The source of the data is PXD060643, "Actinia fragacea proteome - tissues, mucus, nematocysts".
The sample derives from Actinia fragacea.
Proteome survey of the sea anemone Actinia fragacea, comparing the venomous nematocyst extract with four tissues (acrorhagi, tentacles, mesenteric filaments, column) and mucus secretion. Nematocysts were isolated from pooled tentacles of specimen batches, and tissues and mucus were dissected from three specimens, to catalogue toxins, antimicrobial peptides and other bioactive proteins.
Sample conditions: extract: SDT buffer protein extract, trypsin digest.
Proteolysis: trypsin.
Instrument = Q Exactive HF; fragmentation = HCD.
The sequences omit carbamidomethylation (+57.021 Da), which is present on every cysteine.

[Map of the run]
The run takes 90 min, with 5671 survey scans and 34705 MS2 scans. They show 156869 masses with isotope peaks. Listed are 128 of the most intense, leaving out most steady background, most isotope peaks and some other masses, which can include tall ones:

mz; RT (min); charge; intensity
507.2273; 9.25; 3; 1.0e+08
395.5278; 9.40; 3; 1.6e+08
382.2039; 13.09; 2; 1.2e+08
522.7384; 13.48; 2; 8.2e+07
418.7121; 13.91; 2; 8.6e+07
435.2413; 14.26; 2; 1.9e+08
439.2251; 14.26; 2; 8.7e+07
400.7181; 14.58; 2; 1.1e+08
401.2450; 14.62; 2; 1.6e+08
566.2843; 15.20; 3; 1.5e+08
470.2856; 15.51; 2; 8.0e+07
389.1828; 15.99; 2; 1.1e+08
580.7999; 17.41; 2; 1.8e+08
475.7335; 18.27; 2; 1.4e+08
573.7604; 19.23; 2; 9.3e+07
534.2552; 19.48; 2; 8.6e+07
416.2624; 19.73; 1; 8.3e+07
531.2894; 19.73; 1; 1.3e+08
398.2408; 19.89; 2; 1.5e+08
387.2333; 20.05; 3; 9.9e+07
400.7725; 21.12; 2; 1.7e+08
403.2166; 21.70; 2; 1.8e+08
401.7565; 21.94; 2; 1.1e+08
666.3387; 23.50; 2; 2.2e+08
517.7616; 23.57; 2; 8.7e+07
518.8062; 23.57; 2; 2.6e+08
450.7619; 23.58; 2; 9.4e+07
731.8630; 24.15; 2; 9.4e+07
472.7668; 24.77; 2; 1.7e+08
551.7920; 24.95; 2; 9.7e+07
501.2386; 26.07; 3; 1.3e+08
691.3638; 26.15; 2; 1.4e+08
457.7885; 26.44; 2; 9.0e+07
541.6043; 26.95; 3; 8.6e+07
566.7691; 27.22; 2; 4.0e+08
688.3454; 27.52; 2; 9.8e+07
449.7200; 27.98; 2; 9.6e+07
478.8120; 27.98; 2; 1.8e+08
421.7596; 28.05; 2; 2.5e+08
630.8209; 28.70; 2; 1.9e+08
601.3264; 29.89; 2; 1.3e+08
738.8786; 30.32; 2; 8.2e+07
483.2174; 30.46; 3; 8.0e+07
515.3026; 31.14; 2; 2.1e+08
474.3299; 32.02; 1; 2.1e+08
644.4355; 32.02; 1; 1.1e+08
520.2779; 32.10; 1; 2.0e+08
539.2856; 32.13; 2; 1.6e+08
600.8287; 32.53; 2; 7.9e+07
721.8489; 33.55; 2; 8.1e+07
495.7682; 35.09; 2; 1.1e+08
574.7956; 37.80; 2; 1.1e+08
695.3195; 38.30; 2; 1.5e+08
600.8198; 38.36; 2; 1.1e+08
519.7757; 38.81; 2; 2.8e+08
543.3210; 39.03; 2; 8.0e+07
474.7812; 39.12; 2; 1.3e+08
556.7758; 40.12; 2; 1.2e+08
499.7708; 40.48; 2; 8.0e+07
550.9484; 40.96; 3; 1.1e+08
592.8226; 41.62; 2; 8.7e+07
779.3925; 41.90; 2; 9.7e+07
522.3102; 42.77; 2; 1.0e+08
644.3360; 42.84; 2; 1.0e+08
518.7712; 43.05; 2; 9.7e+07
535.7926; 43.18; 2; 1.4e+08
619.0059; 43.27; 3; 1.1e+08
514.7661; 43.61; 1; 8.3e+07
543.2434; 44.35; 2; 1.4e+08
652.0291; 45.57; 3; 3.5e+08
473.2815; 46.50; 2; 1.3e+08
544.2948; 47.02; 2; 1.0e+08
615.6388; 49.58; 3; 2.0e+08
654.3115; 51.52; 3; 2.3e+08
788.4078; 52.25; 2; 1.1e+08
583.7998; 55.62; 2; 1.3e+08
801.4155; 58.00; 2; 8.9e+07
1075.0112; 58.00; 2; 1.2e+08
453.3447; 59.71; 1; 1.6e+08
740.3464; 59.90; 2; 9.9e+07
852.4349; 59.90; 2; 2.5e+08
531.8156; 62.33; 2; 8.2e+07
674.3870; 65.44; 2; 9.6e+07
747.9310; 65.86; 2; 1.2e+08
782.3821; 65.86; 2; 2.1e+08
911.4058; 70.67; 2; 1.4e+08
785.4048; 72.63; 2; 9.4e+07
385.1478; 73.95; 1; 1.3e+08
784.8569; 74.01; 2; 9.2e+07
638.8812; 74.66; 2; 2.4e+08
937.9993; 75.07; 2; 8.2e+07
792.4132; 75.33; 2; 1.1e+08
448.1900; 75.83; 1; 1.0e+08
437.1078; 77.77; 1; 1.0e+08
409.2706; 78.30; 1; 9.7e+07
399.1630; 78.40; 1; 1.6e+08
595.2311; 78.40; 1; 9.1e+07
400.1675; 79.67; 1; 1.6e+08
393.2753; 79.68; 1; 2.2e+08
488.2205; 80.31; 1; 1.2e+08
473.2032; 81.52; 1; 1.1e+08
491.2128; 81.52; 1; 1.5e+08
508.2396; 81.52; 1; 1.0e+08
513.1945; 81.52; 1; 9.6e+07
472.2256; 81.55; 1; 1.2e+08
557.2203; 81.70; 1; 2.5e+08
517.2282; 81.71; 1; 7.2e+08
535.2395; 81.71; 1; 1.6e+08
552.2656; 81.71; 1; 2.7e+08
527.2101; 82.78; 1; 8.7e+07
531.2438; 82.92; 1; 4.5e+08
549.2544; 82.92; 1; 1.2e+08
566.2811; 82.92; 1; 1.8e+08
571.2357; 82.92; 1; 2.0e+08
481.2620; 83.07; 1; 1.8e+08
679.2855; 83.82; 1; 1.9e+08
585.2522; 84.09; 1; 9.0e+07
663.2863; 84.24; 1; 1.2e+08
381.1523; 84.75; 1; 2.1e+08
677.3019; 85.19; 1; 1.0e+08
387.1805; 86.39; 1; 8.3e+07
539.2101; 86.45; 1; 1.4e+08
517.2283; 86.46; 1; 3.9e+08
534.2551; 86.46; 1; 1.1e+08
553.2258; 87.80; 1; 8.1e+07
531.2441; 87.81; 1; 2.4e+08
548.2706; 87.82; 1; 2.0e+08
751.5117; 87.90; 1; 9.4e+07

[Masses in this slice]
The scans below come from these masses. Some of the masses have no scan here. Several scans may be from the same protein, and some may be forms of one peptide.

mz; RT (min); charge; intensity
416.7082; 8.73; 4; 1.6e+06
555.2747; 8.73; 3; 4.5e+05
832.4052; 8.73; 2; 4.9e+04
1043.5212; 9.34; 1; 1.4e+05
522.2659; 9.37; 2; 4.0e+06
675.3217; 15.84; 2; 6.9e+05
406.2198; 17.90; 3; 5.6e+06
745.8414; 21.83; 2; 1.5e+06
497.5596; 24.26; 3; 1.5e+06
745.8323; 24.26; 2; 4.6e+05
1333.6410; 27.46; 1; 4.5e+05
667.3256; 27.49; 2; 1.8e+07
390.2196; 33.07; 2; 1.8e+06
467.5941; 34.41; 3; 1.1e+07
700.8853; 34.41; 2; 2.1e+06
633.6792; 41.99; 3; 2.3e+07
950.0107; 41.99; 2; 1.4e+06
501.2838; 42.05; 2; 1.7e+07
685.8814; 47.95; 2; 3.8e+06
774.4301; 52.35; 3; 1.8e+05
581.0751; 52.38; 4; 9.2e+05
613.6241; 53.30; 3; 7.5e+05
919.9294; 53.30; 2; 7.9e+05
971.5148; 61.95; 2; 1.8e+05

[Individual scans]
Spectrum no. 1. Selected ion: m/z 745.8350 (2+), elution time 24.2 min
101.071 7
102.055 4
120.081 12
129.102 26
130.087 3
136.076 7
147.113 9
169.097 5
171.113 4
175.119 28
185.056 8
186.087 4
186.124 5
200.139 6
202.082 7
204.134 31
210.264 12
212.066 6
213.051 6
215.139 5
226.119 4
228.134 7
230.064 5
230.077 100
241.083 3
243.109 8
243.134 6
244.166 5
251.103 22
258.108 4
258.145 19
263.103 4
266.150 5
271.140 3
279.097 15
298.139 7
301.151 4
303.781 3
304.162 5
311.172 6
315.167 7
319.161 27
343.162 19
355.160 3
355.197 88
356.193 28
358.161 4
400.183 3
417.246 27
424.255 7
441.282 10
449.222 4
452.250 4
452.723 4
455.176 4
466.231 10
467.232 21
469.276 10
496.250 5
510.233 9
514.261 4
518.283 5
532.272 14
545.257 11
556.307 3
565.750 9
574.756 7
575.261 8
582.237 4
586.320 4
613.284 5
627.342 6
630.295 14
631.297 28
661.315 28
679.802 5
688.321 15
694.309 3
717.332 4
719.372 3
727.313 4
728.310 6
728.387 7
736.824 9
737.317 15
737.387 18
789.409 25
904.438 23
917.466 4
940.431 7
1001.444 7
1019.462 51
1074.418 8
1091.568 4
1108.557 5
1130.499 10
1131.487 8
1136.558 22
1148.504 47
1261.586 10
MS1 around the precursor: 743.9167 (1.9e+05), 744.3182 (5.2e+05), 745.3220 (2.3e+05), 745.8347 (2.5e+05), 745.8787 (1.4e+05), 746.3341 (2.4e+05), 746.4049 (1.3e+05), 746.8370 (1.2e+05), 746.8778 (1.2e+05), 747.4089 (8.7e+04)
Interpretation: DNLEDDKEDLER [99%]
Annotation: b2 230.08; y8 1019.46; y9 1148.50; y10++ 631.30; y1 175.12; y5 661.32; y3 417.25; y6 789.41; y7 904.44; b3 343.16; internal KE 258.15; y11++ 688.32; prec-NH3++ 737.32; y4 532.27; y9-H2O 1130.50; y10 1261.59; y9-H2O++ 565.75; y8++ 510.23; prec-H2O++ 736.82; y9-NH3 1131.49; b9 1074.42; y9++ M+1 575.26; y9++ 574.76; a2 202.08; internal NL 228.13; a3 315.17; y8-H2O 1001.44; internal NL-CO 200.14; internal LE 243.13; b2-NH3 213.05; b2-H2O 212.07; y2 304.16; internal LE-CO 215.14; y11-NH3++ 679.80; b4-NH3 455.18; immonium E 102.06; y4-H2O 514.26; y7++ 452.72; internal LED 358.16

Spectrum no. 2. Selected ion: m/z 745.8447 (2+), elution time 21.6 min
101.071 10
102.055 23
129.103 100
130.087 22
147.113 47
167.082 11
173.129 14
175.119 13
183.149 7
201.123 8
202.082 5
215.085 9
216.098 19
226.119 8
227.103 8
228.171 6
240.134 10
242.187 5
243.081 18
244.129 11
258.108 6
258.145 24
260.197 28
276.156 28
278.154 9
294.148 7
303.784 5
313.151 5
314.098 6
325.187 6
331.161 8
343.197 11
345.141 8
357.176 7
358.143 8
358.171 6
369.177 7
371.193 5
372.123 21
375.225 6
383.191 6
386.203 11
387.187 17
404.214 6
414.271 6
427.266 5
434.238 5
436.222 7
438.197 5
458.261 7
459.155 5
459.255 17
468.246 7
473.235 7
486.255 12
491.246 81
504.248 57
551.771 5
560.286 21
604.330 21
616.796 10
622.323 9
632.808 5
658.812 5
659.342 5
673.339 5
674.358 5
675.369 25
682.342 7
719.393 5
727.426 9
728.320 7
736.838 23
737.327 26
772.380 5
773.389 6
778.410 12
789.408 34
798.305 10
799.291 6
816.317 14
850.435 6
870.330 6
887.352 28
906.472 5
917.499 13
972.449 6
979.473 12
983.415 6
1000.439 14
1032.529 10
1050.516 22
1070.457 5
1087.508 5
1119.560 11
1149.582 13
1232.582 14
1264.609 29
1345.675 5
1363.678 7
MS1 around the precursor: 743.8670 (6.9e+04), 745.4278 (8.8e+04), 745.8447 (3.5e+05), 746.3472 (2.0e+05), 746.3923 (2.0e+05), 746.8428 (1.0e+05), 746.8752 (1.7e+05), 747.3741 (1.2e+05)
Interpretation: [Gln->pyro-Glu]-QMESDKNAISQEK [99%]
Annotation: y1-H2O 129.10; y4 491.25; y1 147.11; y7 789.41; y2 276.16; b8 887.35; prec-NH3++ 737.33; y6 675.37; y2-H2O 258.15; immonium E 102.06; prec-H2O++ 736.84; y1-NH3 130.09; y10++ 560.29; y5 604.33; b3 372.12; internal SQ 216.10; b2 243.08; y8++ 459.26; y3-NH3 387.19; b7 816.32; b9 1000.44; internal IS-CO 173.13; y8 917.50; y10 1119.56; y3-H2O 386.20; internal DK 244.13; b7-H2O 798.31; immonium Q 101.07; y9 1032.53; a2 215.09; internal IS 201.12; internal SQE 345.14; internal SDK 331.16; y4-H2O 473.24; b9-NH3 983.42; a9 972.45; internal DKN 358.17; b7-NH3 799.29; y3 404.21; b8-NH3 870.33; internal QE 258.11; internal SDK-H2O 313.15; internal KNAI 427.27; y7-NH3 772.38; y10-NH3++ 551.77; b10-NH3 1070.46; b4 459.16

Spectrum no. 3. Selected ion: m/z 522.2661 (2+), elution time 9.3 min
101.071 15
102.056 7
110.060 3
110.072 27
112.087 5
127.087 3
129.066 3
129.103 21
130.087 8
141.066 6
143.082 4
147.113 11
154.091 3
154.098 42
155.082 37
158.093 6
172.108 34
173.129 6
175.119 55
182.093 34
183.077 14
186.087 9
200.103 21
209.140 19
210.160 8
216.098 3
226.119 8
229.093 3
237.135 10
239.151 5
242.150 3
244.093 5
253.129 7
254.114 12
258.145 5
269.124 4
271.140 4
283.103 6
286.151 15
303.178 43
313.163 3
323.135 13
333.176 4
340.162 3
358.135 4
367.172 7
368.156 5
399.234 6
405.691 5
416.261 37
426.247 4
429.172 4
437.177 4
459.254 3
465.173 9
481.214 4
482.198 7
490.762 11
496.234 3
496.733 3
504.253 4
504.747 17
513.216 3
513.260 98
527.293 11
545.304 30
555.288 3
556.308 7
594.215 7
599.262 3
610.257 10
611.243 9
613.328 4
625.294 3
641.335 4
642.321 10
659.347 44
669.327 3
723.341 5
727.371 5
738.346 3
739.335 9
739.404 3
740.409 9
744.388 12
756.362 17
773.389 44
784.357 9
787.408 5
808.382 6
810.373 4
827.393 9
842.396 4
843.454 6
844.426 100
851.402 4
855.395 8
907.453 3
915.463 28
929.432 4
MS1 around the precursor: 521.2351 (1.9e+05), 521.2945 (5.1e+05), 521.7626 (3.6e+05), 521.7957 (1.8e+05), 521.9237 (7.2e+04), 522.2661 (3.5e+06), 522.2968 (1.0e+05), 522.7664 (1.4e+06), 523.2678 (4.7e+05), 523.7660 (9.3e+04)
Interpretation: QAANNELQR [99%]
Annotation: y7 844.43; prec-H2O++ 513.26; y1 175.12; y6 773.39; y5 659.35; y2 303.18; y3 416.26; b2-H2O 182.09; a2 172.11; y4 545.30; y8 915.46; b2 200.10; y6-NH3 756.36; y2-NH3 286.15; a1 101.07; b2-NH3 183.08; b3-NH3 254.11; y4-H2O 527.29; y5-NH3 642.32; b6-H2O 610.26; y7-NH3 827.39; internal AN 186.09; b6-NH3 611.24; b3-H2O 253.13; b4-H2O 367.17; immonium E 102.06; b5-NH3 482.20; y1-NH3 158.09; y3-NH3 399.23; b4-NH3 368.16; b7-H2O 723.34; internal NE 244.09; immonium R-NH3 112.09; b3 271.14; internal NNE 358.14; internal AA 143.08; b5-H2O 481.21; b8-H2O 851.40; y5-H2O 641.34; internal ANNE 429.17; internal NN 229.09; internal LQ 242.15; internal NE-CO 216.10

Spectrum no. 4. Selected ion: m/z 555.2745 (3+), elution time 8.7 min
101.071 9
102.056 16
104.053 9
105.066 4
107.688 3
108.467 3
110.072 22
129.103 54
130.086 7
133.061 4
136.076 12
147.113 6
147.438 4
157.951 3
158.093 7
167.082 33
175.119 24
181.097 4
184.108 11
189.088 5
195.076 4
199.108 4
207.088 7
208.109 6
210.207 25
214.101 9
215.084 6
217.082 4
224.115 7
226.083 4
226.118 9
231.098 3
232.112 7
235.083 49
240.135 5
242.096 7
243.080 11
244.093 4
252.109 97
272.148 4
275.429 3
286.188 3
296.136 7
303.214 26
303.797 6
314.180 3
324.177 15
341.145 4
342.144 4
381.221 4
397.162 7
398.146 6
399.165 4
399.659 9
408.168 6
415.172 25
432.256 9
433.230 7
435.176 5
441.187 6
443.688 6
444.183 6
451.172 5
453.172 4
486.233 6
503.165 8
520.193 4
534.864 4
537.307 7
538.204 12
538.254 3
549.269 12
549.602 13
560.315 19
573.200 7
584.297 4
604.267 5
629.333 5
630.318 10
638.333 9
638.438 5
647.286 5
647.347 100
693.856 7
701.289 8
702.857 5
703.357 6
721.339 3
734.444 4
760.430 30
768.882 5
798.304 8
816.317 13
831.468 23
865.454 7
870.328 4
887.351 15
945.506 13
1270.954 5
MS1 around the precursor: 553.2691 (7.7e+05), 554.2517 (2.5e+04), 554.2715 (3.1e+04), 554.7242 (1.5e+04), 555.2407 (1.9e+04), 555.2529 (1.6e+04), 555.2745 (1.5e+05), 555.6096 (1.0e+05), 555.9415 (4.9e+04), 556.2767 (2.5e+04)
Interpretation: QMESDKNAISQEKR [99%]
Annotation: y5 647.35; y6 760.43; y2 303.21; y1 175.12; y7 831.47; y4 560.32; immonium E 102.06; b8-NH3 887.35; y5++ 324.18; prec-NH3+++ 549.60; y8 945.51; b7-NH3 816.32; prec-H2O+++ 549.27; b2-NH3 243.08; y5-NH3 630.32; a1 101.07; y3 432.26; immonium M 104.05; y11++ 638.33; b6-H2O 701.29; y9++ 537.31; b2-H2O 242.10; y12-H2O++ 693.86; a2 232.11; y1-NH3 158.09; b5-H2O 573.20; b7-H2O++ 408.17; y12++ M+1 703.36; b8-NH3++ 444.18; b8-H2O++ 443.69; y5-H2O 629.33; y12++ 702.86; internal ES-CO 189.09; internal ES 217.08; y4-NH3++ 272.15; internal KNA 314.18; y2-NH3 286.19

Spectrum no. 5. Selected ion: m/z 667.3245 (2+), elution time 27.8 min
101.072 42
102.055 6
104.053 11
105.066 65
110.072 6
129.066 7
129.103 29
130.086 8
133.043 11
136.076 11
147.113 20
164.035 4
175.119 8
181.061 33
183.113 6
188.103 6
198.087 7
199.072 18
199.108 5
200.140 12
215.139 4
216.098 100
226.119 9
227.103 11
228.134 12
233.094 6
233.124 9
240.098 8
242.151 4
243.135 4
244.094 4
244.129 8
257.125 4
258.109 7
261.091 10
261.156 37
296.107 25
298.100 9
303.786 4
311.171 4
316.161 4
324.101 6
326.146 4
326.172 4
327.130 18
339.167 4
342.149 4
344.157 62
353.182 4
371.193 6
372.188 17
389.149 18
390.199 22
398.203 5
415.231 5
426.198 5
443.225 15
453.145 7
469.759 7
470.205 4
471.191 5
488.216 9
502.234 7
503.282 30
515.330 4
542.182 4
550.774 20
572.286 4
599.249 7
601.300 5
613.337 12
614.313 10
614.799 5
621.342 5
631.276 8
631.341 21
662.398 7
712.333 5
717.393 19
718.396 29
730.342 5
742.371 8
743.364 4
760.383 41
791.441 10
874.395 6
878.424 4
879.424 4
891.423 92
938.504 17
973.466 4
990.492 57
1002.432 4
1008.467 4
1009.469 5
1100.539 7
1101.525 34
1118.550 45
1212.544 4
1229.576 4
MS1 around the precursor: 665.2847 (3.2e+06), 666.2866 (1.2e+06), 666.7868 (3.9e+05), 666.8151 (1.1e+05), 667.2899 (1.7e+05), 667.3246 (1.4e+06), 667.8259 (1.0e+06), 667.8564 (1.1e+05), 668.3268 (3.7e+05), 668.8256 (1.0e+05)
Interpretation: SQQVMEQLENK [99%]
Annotation: b2 216.10; y7 891.42; b3 344.16; y8 990.49; y9 1118.55; immonium Q 101.07; y6 760.38; y2 261.16; y9-NH3 1101.53; y4 503.28; y1-H2O 129.10; y3 390.20; y5 631.34; y9-H2O++ 550.77; y1 147.11; b2-NH3 199.07; internal MEQ 389.15; b3-NH3 327.13; y3-H2O 372.19; b4 443.23; internal QV-CO 200.14; internal QV 228.13; y5-H2O 613.34; immonium M 104.05; y5-NH3 614.31; internal ME 261.09; internal QVME 488.22; y6-H2O 742.37; internal EQ-H2O 240.10; y2-NH3 244.13; y1-NH3 130.09; b2-H2O 198.09; internal EQ 258.11; y9-H2O 1100.54; internal MEQL 502.23; internal EQL 371.19; immonium E 102.06; y7-NH3 874.40; a2 188.10; internal ME-CO 233.09; a4 415.23; b4-NH3 426.20; y10-H2O++ 614.80; internal EQL-H2O 353.18; internal LE 243.14; internal LE-CO 215.14; internal QQ 257.13; y8-NH3 973.47; internal QL 242.15; a3 316.16; y10-NH3 1229.58; y6-NH3 743.36; internal EN 244.09; b3-H2O 326.15

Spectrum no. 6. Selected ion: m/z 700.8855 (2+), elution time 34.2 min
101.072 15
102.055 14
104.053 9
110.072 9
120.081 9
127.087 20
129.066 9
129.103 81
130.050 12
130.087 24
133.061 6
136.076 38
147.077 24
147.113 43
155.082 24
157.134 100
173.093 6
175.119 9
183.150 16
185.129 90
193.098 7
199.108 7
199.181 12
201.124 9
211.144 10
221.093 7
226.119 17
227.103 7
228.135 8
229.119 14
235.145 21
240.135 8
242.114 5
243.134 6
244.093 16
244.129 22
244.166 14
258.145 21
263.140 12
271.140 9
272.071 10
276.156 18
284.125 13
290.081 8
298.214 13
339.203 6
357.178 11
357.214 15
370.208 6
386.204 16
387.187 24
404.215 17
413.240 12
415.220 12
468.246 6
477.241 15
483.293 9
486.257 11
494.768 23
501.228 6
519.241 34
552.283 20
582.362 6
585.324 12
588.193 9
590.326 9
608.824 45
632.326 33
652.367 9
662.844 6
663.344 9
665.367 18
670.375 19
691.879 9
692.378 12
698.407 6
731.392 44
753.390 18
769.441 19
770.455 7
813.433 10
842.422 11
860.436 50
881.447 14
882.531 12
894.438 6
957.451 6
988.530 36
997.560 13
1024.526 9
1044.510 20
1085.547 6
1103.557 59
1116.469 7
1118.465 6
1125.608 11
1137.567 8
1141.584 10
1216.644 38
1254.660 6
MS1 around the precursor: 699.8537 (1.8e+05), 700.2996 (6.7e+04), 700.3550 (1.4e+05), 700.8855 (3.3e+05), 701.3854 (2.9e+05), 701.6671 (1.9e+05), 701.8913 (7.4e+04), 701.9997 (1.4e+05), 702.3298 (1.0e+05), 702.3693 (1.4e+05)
Interpretation: ALLDKEVLDQEK [99%]
Annotation: a2 157.13; b2 185.13; y1-H2O 129.10; y9 1103.56; y7 860.44; y10++ 608.82; y6 731.39; y1 147.11; y10 1216.64; y8 988.53; y4 519.24; y5 632.33; y3-NH3 387.19; y1-NH3 130.09; y8++ 494.77; internal DK 244.13; y2-H2O 258.15; y9++ 552.28; b6 670.38; b7 769.44; y11++ 665.37; y2 276.16; y3 404.22; y3-H2O 386.20; internal DQ 244.09; immonium Q 101.07; internal LDK 357.21; immonium E 102.06; internal LD 229.12; b3 298.21; b9 997.56; b4 413.24; prec-NH3++ 692.38; b8 882.53; internal LDQ 357.18; y8-NH3++ 486.26; y7-H2O 842.42; b10 1125.61; internal LD-CO 201.12; b6-H2O 652.37; prec-H2O++ 691.88; y9-H2O 1085.55; y4-H2O 501.23; b11 1254.66

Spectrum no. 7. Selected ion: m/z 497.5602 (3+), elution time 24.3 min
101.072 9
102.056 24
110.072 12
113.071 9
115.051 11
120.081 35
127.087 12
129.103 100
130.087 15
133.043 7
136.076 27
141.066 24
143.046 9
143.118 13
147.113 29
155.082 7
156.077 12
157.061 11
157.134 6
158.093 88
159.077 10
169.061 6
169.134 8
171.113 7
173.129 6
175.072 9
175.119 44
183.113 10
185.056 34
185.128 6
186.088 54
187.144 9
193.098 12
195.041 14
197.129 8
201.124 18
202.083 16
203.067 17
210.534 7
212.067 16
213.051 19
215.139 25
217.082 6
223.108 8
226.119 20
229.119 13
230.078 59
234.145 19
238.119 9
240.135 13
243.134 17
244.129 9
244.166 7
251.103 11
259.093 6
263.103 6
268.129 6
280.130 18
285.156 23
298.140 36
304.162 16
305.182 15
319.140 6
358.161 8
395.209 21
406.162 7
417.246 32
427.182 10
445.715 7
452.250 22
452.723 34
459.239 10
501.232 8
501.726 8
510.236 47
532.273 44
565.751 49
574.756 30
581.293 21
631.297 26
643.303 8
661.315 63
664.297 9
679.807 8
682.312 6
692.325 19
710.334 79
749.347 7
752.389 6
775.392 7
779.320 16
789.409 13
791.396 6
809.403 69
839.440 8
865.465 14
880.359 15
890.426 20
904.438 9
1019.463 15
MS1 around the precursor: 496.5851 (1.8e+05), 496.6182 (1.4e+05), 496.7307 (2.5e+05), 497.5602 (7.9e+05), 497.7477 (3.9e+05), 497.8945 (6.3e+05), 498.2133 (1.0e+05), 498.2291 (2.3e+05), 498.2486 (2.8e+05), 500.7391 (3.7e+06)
Same neutral mass as scan 1, at another charge and at about the same time. The peaks in common include that scan's y5, y6, y7, y7++, y8, y8++, y9++ and y10++.
Interpretation: DNLEDDKEDLER [99%]
Annotation: y1-NH3 158.09; y5 661.32; b2 230.08; y9-H2O++ 565.75; y8++ 510.24; y1 175.12; y4 532.27; y7++ 452.72; y3 417.25; y9++ 574.76; y10++ 631.30; immonium E 102.06; y6++ 395.21; b2-NH3 213.05; y2 304.16; b2-H2O 212.07; a2 202.08; y8 1019.46; y6 789.41; y7 904.44; y11-NH3++ 679.81; y5-H2O 643.30; internal LED 358.16; y8-H2O++ 501.23; y8-NH3++ 501.73
Likely co-fragmented peptide: NAVEEFASK (2+), giving y1 147.11; b2 186.09; y2 234.15; b3 285.16; y3 305.18; y4 452.25; y5 581.29; y6 710.33; y7 809.40

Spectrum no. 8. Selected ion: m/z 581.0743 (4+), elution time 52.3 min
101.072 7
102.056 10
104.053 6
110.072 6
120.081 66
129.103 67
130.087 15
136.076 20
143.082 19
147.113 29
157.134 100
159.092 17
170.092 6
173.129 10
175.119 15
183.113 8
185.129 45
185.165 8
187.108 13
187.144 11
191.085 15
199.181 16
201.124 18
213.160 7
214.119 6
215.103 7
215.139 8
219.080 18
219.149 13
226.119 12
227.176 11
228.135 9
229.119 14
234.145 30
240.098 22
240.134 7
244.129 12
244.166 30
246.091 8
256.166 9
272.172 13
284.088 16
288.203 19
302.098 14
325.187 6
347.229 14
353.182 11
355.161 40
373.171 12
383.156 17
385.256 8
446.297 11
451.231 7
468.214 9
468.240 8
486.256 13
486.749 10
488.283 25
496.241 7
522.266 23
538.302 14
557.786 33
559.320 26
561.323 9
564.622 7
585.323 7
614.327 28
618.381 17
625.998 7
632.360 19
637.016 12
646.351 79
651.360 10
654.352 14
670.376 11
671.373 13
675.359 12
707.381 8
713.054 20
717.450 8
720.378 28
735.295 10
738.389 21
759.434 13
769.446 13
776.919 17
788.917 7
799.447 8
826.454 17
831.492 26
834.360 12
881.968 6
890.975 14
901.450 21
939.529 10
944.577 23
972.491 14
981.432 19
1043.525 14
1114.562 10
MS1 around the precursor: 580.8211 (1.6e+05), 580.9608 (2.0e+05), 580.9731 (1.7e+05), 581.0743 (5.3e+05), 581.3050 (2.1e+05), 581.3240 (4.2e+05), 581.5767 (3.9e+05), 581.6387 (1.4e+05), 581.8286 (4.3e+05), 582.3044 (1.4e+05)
Relative to scan 6, the neutral mass is about 920.51 Da heavier. Shared peaks include scan 6's b2, b6, b7 and y1.
Interpretation: ALLDKEVLDQEKGHLADVLSK [99%]
Annotation: a2 157.13; y1-H2O 129.10; b2 185.13; internal DKE-H2O 355.16; y2 234.15; y1 147.11; y19+++ 713.05; y6 632.36; y15++ 826.45; y14++ 776.92; y1-NH3 130.09; y16++ 890.98; y3 347.23; y12-NH3++ 654.35; internal LDKE 486.26; b7 769.45; internal DKE 373.17; y18+++ 675.36; y17+++ 637.02; y4 446.30; b6 670.38; immonium E 102.06; y9 939.53; y5 561.32; y4-NH3++ 215.14; immonium Q 101.07; b17+++ 626.00; b14++ 788.92; y16-H2O++ 881.97; immonium H 110.07

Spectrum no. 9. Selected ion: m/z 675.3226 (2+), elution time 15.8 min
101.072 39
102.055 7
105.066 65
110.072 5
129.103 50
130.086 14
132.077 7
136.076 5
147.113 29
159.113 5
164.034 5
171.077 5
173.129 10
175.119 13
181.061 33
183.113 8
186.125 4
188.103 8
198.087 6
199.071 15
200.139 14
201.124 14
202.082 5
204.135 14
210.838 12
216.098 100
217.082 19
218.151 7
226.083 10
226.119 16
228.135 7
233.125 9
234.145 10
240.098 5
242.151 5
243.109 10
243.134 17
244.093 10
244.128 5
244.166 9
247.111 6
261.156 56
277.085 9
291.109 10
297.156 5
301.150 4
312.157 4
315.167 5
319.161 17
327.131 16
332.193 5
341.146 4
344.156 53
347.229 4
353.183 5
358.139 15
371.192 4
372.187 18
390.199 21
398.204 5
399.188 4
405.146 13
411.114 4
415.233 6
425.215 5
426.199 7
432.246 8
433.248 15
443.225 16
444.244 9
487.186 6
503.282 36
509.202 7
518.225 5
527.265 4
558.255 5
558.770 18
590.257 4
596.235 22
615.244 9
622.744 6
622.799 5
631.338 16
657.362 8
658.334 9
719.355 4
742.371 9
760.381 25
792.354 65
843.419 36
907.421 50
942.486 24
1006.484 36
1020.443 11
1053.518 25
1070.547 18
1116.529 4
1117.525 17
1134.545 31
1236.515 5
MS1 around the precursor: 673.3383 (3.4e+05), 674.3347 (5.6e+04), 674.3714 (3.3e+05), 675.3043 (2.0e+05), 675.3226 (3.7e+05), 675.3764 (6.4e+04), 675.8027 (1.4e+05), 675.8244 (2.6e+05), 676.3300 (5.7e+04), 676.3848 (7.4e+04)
Relative to scan 5, the neutral mass is about 16.00 Da heavier. Shared peaks include that scan's b3, b4, y1, y2, y3, y4, y5 and y6. Moved by the same mass: that scan's y7 to 907.42, y8 to 1006.48, y9 to 1134.55.
Interpretation: SQQVM[Oxidation]EQLENK [99%]
Annotation: b2 216.10; y2 261.16; b3 344.16; y1-H2O 129.10; y7 907.42; immonium Q 101.07; y4 503.28; y8 1006.48; y7-CH4SO 843.42; y9 1134.55; y1 147.11; y6 760.38; y8-CH4SO 942.49; y3 390.20; y3-H2O 372.19; y9-CH4SO 1070.55; y9-H2O++ 558.77; y9-NH3 1117.53; internal LE 243.13; y5 631.34; b4 443.23; b3-NH3 327.13; b2-NH3 199.07; y1-NH3 130.09; internal QV-CO 200.14; internal M[Oxidation]EQ 405.15; internal EN-H2O 226.08; internal EN 244.09; internal M[Oxidation]E 277.09; y6-H2O 742.37; a2 188.10; internal QV 228.14; b4-NH3 426.20; immonium E 102.06; internal VM[Oxidation] 247.11; b2-H2O 198.09; a4 415.23; y2-NH3 244.13; y10-H2O++ 622.80; internal M[Oxidation]EQL 518.23; internal QL 242.15; b4-H2O 425.22; internal EQL-H2O 353.18; y9-H2O 1116.53; internal EQL 371.19; b5 590.26

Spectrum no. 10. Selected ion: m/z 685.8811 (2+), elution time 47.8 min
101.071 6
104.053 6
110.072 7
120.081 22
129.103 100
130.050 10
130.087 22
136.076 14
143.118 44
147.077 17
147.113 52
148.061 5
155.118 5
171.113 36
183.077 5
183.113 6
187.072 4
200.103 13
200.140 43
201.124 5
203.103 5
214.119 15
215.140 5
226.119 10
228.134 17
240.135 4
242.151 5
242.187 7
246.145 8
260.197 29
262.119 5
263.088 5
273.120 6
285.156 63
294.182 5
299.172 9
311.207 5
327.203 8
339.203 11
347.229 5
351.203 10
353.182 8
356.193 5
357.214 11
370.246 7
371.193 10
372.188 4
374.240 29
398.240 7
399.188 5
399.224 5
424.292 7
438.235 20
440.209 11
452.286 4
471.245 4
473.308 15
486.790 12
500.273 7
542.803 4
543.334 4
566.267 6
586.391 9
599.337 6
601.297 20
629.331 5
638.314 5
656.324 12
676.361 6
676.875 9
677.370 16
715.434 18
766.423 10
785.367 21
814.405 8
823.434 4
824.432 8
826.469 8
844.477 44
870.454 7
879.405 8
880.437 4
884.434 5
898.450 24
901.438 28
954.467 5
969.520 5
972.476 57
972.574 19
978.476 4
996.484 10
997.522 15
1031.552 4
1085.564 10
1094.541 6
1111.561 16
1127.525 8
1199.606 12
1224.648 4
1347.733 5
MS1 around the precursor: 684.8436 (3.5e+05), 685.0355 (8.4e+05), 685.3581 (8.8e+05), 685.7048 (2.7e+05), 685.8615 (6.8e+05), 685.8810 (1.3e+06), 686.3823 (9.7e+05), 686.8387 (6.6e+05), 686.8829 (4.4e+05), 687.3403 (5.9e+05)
Interpretation: [Gln->pyro-Glu]-QSSLKEEIVNLK [99%]
Annotation: y1-H2O 129.10; y1 147.11; y7 844.48; y3 374.24; y2 260.20; b8 898.45; y1-NH3 130.09; b7 785.37; y8 972.57; y6 715.43; b10 1111.56; prec-NH3++ 677.37; b9 997.52; y4 473.31; b6 656.32; y8++ 486.79; y3-NH3 357.21; a4 371.19; y5 586.39; prec-H2O++ 676.88; y7-H2O 826.47; internal IVN 327.20; y2-H2O 242.19; internal LKEE 500.27; a8 870.45; b10-NH3 1094.54; immonium Q 101.07; b6-H2O 638.31; a9 969.52; b4 399.19; y9++ 543.33; b8-H2O 880.44; internal EEIV 471.25; b11 1224.65

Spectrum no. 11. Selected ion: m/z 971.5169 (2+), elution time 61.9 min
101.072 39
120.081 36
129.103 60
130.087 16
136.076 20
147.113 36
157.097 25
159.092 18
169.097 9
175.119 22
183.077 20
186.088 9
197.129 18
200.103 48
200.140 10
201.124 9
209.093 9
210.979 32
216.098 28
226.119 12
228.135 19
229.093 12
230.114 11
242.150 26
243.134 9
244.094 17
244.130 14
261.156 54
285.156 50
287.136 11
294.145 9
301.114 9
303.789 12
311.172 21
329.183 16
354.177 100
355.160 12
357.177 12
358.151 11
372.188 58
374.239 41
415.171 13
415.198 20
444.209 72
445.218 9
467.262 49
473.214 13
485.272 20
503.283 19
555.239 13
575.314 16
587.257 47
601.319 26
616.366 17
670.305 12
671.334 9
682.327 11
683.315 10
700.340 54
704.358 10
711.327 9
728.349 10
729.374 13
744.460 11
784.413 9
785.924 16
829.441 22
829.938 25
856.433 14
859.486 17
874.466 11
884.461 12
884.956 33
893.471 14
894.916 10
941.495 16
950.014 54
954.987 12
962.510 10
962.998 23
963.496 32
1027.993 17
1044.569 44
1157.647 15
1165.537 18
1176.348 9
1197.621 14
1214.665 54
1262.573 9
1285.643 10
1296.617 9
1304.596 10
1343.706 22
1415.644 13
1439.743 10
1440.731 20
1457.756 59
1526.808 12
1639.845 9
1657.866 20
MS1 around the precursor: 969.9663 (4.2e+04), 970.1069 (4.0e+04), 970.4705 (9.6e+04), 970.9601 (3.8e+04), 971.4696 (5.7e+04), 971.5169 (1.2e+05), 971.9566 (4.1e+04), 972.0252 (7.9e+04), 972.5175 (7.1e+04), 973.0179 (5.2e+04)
Interpretation: [Carbamyl]-LQSLNEGLGQDKLELNK [90%]
Annotation: b3-H2O 354.18; internal SLNE 444.21; a1 129.10; y13 1457.76; b3 372.19; y11 1214.67; y2 261.16; b2 285.16; b4-H2O 467.26; y9 1044.57; y3 374.24; immonium Q 101.07; y1 147.11; y16-NH3++ 884.96; prec-NH3++ M+1 963.50; internal QS 216.10; b1 157.10; y15++ M+1 829.94; prec-NH3++ 963.00; y15++ 829.44; y12 1343.71; internal QSL-H2O 311.17; b4 485.27; y13-NH3 1440.73; y15 1657.87; y4 503.28; internal LN 228.14; y7 859.49; y5 616.37; internal NE 244.09; y1-NH3 130.09; y14++ 785.92; internal QSL 329.18; y10 1157.65; y16++ 893.47; y2-NH3 244.13; y16-H2O++ 884.46; internal LNE 357.18; b3-NH3 355.16; y6 744.46; b6 728.35; internal LN-CO 200.14; b13 1439.74; prec-H2O++ 962.51; internal GQ 186.09; internal NEG 301.11; internal LE 243.13; b6-NH3 711.33; internal SL 201.12

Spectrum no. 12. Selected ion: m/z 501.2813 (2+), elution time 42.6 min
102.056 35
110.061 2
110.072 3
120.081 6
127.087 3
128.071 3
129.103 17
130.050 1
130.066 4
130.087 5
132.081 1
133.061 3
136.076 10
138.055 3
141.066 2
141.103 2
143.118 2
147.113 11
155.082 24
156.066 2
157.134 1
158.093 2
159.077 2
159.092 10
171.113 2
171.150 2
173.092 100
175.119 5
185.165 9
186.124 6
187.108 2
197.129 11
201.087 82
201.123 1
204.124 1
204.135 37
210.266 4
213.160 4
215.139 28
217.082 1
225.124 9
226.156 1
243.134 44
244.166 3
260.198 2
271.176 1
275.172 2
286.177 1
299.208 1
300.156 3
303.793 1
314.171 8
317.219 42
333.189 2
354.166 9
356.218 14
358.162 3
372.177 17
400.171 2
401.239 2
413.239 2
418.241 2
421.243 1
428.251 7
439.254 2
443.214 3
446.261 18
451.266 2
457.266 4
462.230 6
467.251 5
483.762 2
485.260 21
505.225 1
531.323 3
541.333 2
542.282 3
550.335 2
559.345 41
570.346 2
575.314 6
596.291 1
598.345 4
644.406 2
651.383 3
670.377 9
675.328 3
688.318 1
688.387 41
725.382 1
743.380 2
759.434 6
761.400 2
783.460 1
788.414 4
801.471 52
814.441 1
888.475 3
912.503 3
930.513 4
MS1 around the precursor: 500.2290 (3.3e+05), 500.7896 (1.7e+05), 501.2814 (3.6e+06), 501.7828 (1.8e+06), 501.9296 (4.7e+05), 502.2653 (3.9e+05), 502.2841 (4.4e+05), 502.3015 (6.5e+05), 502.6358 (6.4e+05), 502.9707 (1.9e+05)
Interpretation: AELELEIGK [99%]
Annotation: a2 173.09; b2 201.09; y7 801.47; y3 317.22; y5 559.35; y6 688.39; y2 204.14; immonium E 102.06; internal ELEL 485.26; y4 446.26; internal ELE 372.18; y1-H2O 129.10; internal LEL 356.22; y1 147.11; internal ELE-H2O 354.17; y6-H2O 670.38; b3 314.17; y4-H2O 428.25; y2-H2O 186.12; y1-NH3 130.09; y8 930.51; y8-H2O 912.50; b4 443.21; internal EIG 300.16; internal LEIG 413.24; y2-NH3 187.11; internal IG 171.11; internal IG-CO 143.12; y7++ 401.24; y5-H2O 541.33; y3-H2O 299.21; a3 286.18; y7-H2O 783.46
Likely co-fragmented peptide: LEDLLAATR (2+), giving y1 175.12; b2 243.13; b3 358.16; y4 418.24; y5 531.32; y6 644.41; y7 759.43; y8 888.48

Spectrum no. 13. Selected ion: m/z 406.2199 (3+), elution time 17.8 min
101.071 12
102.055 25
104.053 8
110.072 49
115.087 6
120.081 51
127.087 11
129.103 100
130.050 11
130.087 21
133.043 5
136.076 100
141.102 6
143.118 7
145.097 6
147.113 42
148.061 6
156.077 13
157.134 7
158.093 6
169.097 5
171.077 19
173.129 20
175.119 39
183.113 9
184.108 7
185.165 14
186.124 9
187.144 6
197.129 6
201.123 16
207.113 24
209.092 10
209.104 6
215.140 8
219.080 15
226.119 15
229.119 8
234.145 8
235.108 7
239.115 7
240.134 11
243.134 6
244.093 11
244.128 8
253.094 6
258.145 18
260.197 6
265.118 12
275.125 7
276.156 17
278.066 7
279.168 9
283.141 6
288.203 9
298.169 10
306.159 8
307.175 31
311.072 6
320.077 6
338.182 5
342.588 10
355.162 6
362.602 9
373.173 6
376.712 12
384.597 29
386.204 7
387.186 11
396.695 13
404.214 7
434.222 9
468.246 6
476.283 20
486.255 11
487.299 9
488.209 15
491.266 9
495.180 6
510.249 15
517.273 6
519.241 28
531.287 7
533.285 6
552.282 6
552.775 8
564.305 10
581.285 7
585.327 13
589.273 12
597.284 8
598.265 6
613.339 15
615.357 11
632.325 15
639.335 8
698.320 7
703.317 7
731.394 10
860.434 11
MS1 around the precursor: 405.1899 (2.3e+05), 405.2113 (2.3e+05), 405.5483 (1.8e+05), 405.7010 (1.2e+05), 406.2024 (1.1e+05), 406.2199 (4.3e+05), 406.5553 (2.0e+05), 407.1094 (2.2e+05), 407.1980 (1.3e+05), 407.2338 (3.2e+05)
Compared with scan 6, this peptide measures about 184.12 Da lighter. The peaks in common include that scan's y1, y2, y3, y4, y5, y6, y7 and y9++. Shifted by that mass: scan 6's b4 to 229.12 (b2 here), b6 to 486.26 (b4 here), b7 to 585.33 (b5 here).
Interpretation: LDKEVLDQEK [99%]
Annotation: y1-H2O 129.10; y1 147.11; y4 519.24; immonium E 102.06; y1-NH3 130.09; y2-H2O 258.15; y2 276.16; a2 201.12; y5 632.33; b5 585.33; immonium Q 101.07; b4 486.26; y7 860.43; y3-NH3 387.19; y6 731.39; b2 229.12; y3-H2O 386.20; y3 404.21; y9++ 552.28; b4-H2O 468.25

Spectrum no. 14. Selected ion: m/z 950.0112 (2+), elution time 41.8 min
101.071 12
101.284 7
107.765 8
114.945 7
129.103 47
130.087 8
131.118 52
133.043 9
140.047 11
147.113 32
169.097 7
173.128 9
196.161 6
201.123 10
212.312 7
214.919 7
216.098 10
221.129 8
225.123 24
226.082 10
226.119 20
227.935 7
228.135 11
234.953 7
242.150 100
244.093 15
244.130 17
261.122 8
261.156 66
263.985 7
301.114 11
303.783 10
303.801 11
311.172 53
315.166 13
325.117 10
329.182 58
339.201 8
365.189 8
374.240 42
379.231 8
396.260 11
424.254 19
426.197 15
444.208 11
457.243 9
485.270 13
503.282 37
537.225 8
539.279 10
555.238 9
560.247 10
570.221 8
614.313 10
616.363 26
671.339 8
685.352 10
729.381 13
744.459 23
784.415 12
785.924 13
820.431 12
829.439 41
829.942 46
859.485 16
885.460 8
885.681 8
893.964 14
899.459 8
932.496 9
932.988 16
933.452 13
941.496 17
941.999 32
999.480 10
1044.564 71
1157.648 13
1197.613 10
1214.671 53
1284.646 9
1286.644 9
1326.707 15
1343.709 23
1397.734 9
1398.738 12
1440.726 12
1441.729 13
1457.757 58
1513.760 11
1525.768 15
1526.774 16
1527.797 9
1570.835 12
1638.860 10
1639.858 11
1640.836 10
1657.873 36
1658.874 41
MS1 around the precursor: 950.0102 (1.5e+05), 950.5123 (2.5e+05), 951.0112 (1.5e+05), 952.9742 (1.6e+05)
Relative to scan 11, the neutral mass is about 43.01 Da lighter. The peaks in common include that scan's y9, y10, y11, y12, y13, y14++, y15 and y15++. Moved by the same mass: that scan's b2 to 242.15, b3 to 329.18, b6 to 685.35.
Interpretation: LQSLNEGLGQDKLELNK [99%]
Annotation: b2 242.15; y9 1044.56; y2 261.16; b3 329.18; y13 1457.76; b3-H2O 311.17; y11 1214.67; y1-H2O 129.10; y15++ M+1 829.94; y3 374.24; y15 M+1 1658.87; y15++ 829.44; y4 503.28; y15 1657.87; y1 147.11; prec-NH3++ M+1 942.00; y5 616.36; b2-NH3 225.12; y12 1343.71; y6 744.46; b4-H2O 424.25; prec-NH3++ 941.50; y2-NH3 244.13; b14 M+1 1526.77; y7 859.49; b14 1525.77; internal NE 244.09; y10 1157.65; y13-NH3 M+1 1441.73; internal SLN 315.17; y13++ 729.38; y14++ 785.92; y4-H2O 485.27; y15-H2O++ 820.43; y13-NH3 1440.73; immonium Q 101.07; y14 1570.84; internal SLNE 444.21; y15-H2O 1639.86; internal LN 228.14; internal NEG 301.11; internal SL 201.12; b5-NH3 539.28; b6 685.35; internal NE-H2O 226.08; b15 1638.86; y15-NH3 1640.84; internal QS 216.10; internal SL-CO 173.13; y1-NH3 130.09

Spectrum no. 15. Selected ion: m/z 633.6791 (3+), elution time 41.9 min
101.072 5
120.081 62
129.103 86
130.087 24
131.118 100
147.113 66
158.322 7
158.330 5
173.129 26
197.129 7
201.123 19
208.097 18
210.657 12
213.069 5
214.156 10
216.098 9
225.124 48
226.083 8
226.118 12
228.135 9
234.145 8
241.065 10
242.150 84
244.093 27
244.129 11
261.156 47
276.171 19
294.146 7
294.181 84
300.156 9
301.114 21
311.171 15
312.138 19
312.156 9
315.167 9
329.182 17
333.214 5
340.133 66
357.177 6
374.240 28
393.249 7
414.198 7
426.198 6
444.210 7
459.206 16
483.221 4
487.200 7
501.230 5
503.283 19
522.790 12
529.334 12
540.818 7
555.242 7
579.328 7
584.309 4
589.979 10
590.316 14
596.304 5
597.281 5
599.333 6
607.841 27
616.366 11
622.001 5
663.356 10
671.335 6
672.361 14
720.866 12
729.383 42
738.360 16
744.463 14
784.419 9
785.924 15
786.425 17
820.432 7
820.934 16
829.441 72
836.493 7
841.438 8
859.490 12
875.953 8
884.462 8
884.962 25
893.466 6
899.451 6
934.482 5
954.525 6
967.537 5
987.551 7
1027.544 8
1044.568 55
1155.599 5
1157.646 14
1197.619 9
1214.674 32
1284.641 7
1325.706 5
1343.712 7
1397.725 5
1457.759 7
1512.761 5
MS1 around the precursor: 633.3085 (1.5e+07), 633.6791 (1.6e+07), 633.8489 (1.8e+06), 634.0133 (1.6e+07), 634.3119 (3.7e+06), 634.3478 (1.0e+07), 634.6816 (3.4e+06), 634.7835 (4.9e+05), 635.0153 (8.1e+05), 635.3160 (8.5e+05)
The same neutral mass as scan 14, in a different charge state and at about the same time. Shared peaks include scan 14's y9, y10, y11, y12, y13, y13++, y14++ and y15++.
Interpretation: LQSLNEGLGQDKLELNK [99%]
Annotation: y1-H2O 129.10; b2 242.15; y15++ 829.44; y1 147.11; y9 1044.57; b2-NH3 225.12; y2 261.16; y13++ 729.38; y11 1214.67; y3 374.24; y11++ 607.84; internal NE 244.09; internal SL-CO 173.13; y16-NH3++ 884.96; y1-NH3 130.09; internal NEG 301.11; internal SL 201.12; y4 503.28; y14++ M+1 786.43; b3 329.18; y15-NH3++ 820.93; b3-H2O 311.17; y14++ 785.92; y6 744.46; y10 1157.65; y12++ 672.36; y9++ 522.79; y7 859.49; y13-NH3++ 720.87; y2-NH3 244.13; y5 616.37; a2 214.16; y12-H2O++ 663.36; internal QS 216.10; b3-NH3 312.16; internal EGL 300.16; internal LN 228.14; internal SLN 315.17; y9-NH3 1027.54; internal NE-H2O 226.08; y16-H2O++ 884.46; y12 1343.71; internal LNEG 414.20; internal SLNE 444.21; y10++ 579.33; y8 987.55; y15-H2O++ 820.43; y13 1457.76; internal LNE 357.18; y16++ 893.47; y5-NH3 599.33; immonium Q 101.07; y12-H2O 1325.71

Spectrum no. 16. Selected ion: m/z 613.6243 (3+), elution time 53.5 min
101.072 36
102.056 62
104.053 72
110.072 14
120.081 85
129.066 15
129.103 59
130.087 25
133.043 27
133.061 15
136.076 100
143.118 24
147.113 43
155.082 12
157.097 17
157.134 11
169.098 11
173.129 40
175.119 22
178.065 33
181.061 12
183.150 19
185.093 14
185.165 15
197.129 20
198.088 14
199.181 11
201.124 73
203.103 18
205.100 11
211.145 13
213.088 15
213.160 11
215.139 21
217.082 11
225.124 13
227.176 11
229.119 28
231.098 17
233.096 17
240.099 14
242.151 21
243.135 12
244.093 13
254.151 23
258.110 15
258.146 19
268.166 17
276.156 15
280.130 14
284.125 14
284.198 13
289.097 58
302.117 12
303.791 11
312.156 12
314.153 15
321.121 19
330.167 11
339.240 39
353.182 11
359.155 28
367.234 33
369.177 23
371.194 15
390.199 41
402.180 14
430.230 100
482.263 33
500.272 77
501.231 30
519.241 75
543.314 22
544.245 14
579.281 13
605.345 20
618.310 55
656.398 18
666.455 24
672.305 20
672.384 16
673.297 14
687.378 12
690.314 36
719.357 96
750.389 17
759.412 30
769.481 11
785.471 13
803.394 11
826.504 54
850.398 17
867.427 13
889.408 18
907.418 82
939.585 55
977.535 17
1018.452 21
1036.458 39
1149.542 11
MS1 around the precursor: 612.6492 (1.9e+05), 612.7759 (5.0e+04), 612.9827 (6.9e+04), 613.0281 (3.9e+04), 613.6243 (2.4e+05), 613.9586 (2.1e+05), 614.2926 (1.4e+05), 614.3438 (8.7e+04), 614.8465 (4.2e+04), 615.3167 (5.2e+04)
Interpretation: LSMTEQIEGMTVENEK [99%]
Annotation: y6 719.36; y8 907.42; y4 519.24; b2 201.12; immonium M 104.05; immonium E 102.06; y1-H2O 129.10; y5 618.31; y1 147.11; y3 390.20; a2 173.13; y9 1036.46; b6 690.31; immonium Q 101.07; y4-H2O 501.23; internal TEQ 359.16; y1-NH3 130.09; y9-H2O 1018.45; b6-H2O 672.31; y2-H2O 258.15; y8-H2O 889.41; y7 850.40; internal EQI 371.19; y2 276.16; b3-H2O 314.15; b5-H2O 544.25; internal TVE-H2O 312.16; internal EQI-H2O 353.18; y10 1149.54; internal TVE 330.17; b7 803.39

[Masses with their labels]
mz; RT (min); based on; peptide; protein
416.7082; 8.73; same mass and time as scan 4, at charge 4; QMESDKNAISQEKR; Rootletin-like isoform X2 (A0A6P8HLA1)
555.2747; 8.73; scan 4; QMESDKNAISQEKR; Rootletin-like isoform X2 (A0A6P8HLA1)
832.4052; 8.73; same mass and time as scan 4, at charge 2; QMESDKNAISQEKR; Rootletin-like isoform X2 (A0A6P8HLA1)
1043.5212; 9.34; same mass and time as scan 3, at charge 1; QAANNELQR; Rootletin-like isoform X2 (A0A6P8HLA1)
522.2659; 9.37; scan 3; QAANNELQR; Rootletin-like isoform X2 (A0A6P8HLA1)
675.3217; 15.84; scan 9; SQQVM[Oxidation]EQLENK; Rootletin-like isoform X2 (A0A6P8HLA1)
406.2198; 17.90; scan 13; LDKEVLDQEK; Rootletin-like isoform X2 (A0A6P8HLA1)
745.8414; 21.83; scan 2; [Gln->pyro-Glu]-QMESDKNAISQEK; Rootletin-like isoform X2 (A0A6P8HLA1)
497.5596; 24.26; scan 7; DNLEDDKEDLER; Rootletin-like isoform X2 (A0A6P8HLA1)
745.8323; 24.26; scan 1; DNLEDDKEDLER; Rootletin-like isoform X2 (A0A6P8HLA1)
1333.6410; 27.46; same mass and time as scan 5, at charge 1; SQQVMEQLENK; Rootletin-like isoform X2 (A0A6P8HLA1)
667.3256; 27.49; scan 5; SQQVMEQLENK; Rootletin-like isoform X2 (A0A6P8HLA1)
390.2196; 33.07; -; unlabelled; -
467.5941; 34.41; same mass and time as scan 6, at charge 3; ALLDKEVLDQEK; Rootletin-like isoform X2 (A0A6P8HLA1)
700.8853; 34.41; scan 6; ALLDKEVLDQEK; Rootletin-like isoform X2 (A0A6P8HLA1)
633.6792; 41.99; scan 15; LQSLNEGLGQDKLELNK; Rootletin-like isoform X2 (A0A6P8HLA1)
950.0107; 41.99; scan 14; LQSLNEGLGQDKLELNK; Rootletin-like isoform X2 (A0A6P8HLA1)
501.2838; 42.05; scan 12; AELELEIGK; Rootletin-like isoform X2 (A0A6P8HLA1)
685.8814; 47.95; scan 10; [Gln->pyro-Glu]-QSSLKEEIVNLK; Rootletin-like isoform X2 (A0A6P8HLA1)
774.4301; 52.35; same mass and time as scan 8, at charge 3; ALLDKEVLDQEKGHLADVLSK; Rootletin-like isoform X2 (A0A6P8HLA1)
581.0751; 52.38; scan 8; ALLDKEVLDQEKGHLADVLSK; Rootletin-like isoform X2 (A0A6P8HLA1)
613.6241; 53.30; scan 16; LSMTEQIEGMTVENEK; Rootletin-like isoform X2 (A0A6P8HLA1)
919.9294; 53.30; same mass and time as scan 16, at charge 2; LSMTEQIEGMTVENEK; Rootletin-like isoform X2 (A0A6P8HLA1)
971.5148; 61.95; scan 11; [Carbamyl]-LQSLNEGLGQDKLELNK; Rootletin-like isoform X2 (A0A6P8HLA1)

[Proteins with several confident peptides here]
- Scans 1, 2, 3, 4, 5, 6, 7, 8, 9, 10, 11, 12, 13, 14, 15 and 16: 12 peptides of Rootletin-like isoform X2 (LOC116290534, A0A6P8HLA1, Actinia tenebrosa). These scans cover residues 642-657, 659-667, 670-681, 693-715, 721-741, 747-755, 770-786 and 790-803 of its 2150 residues.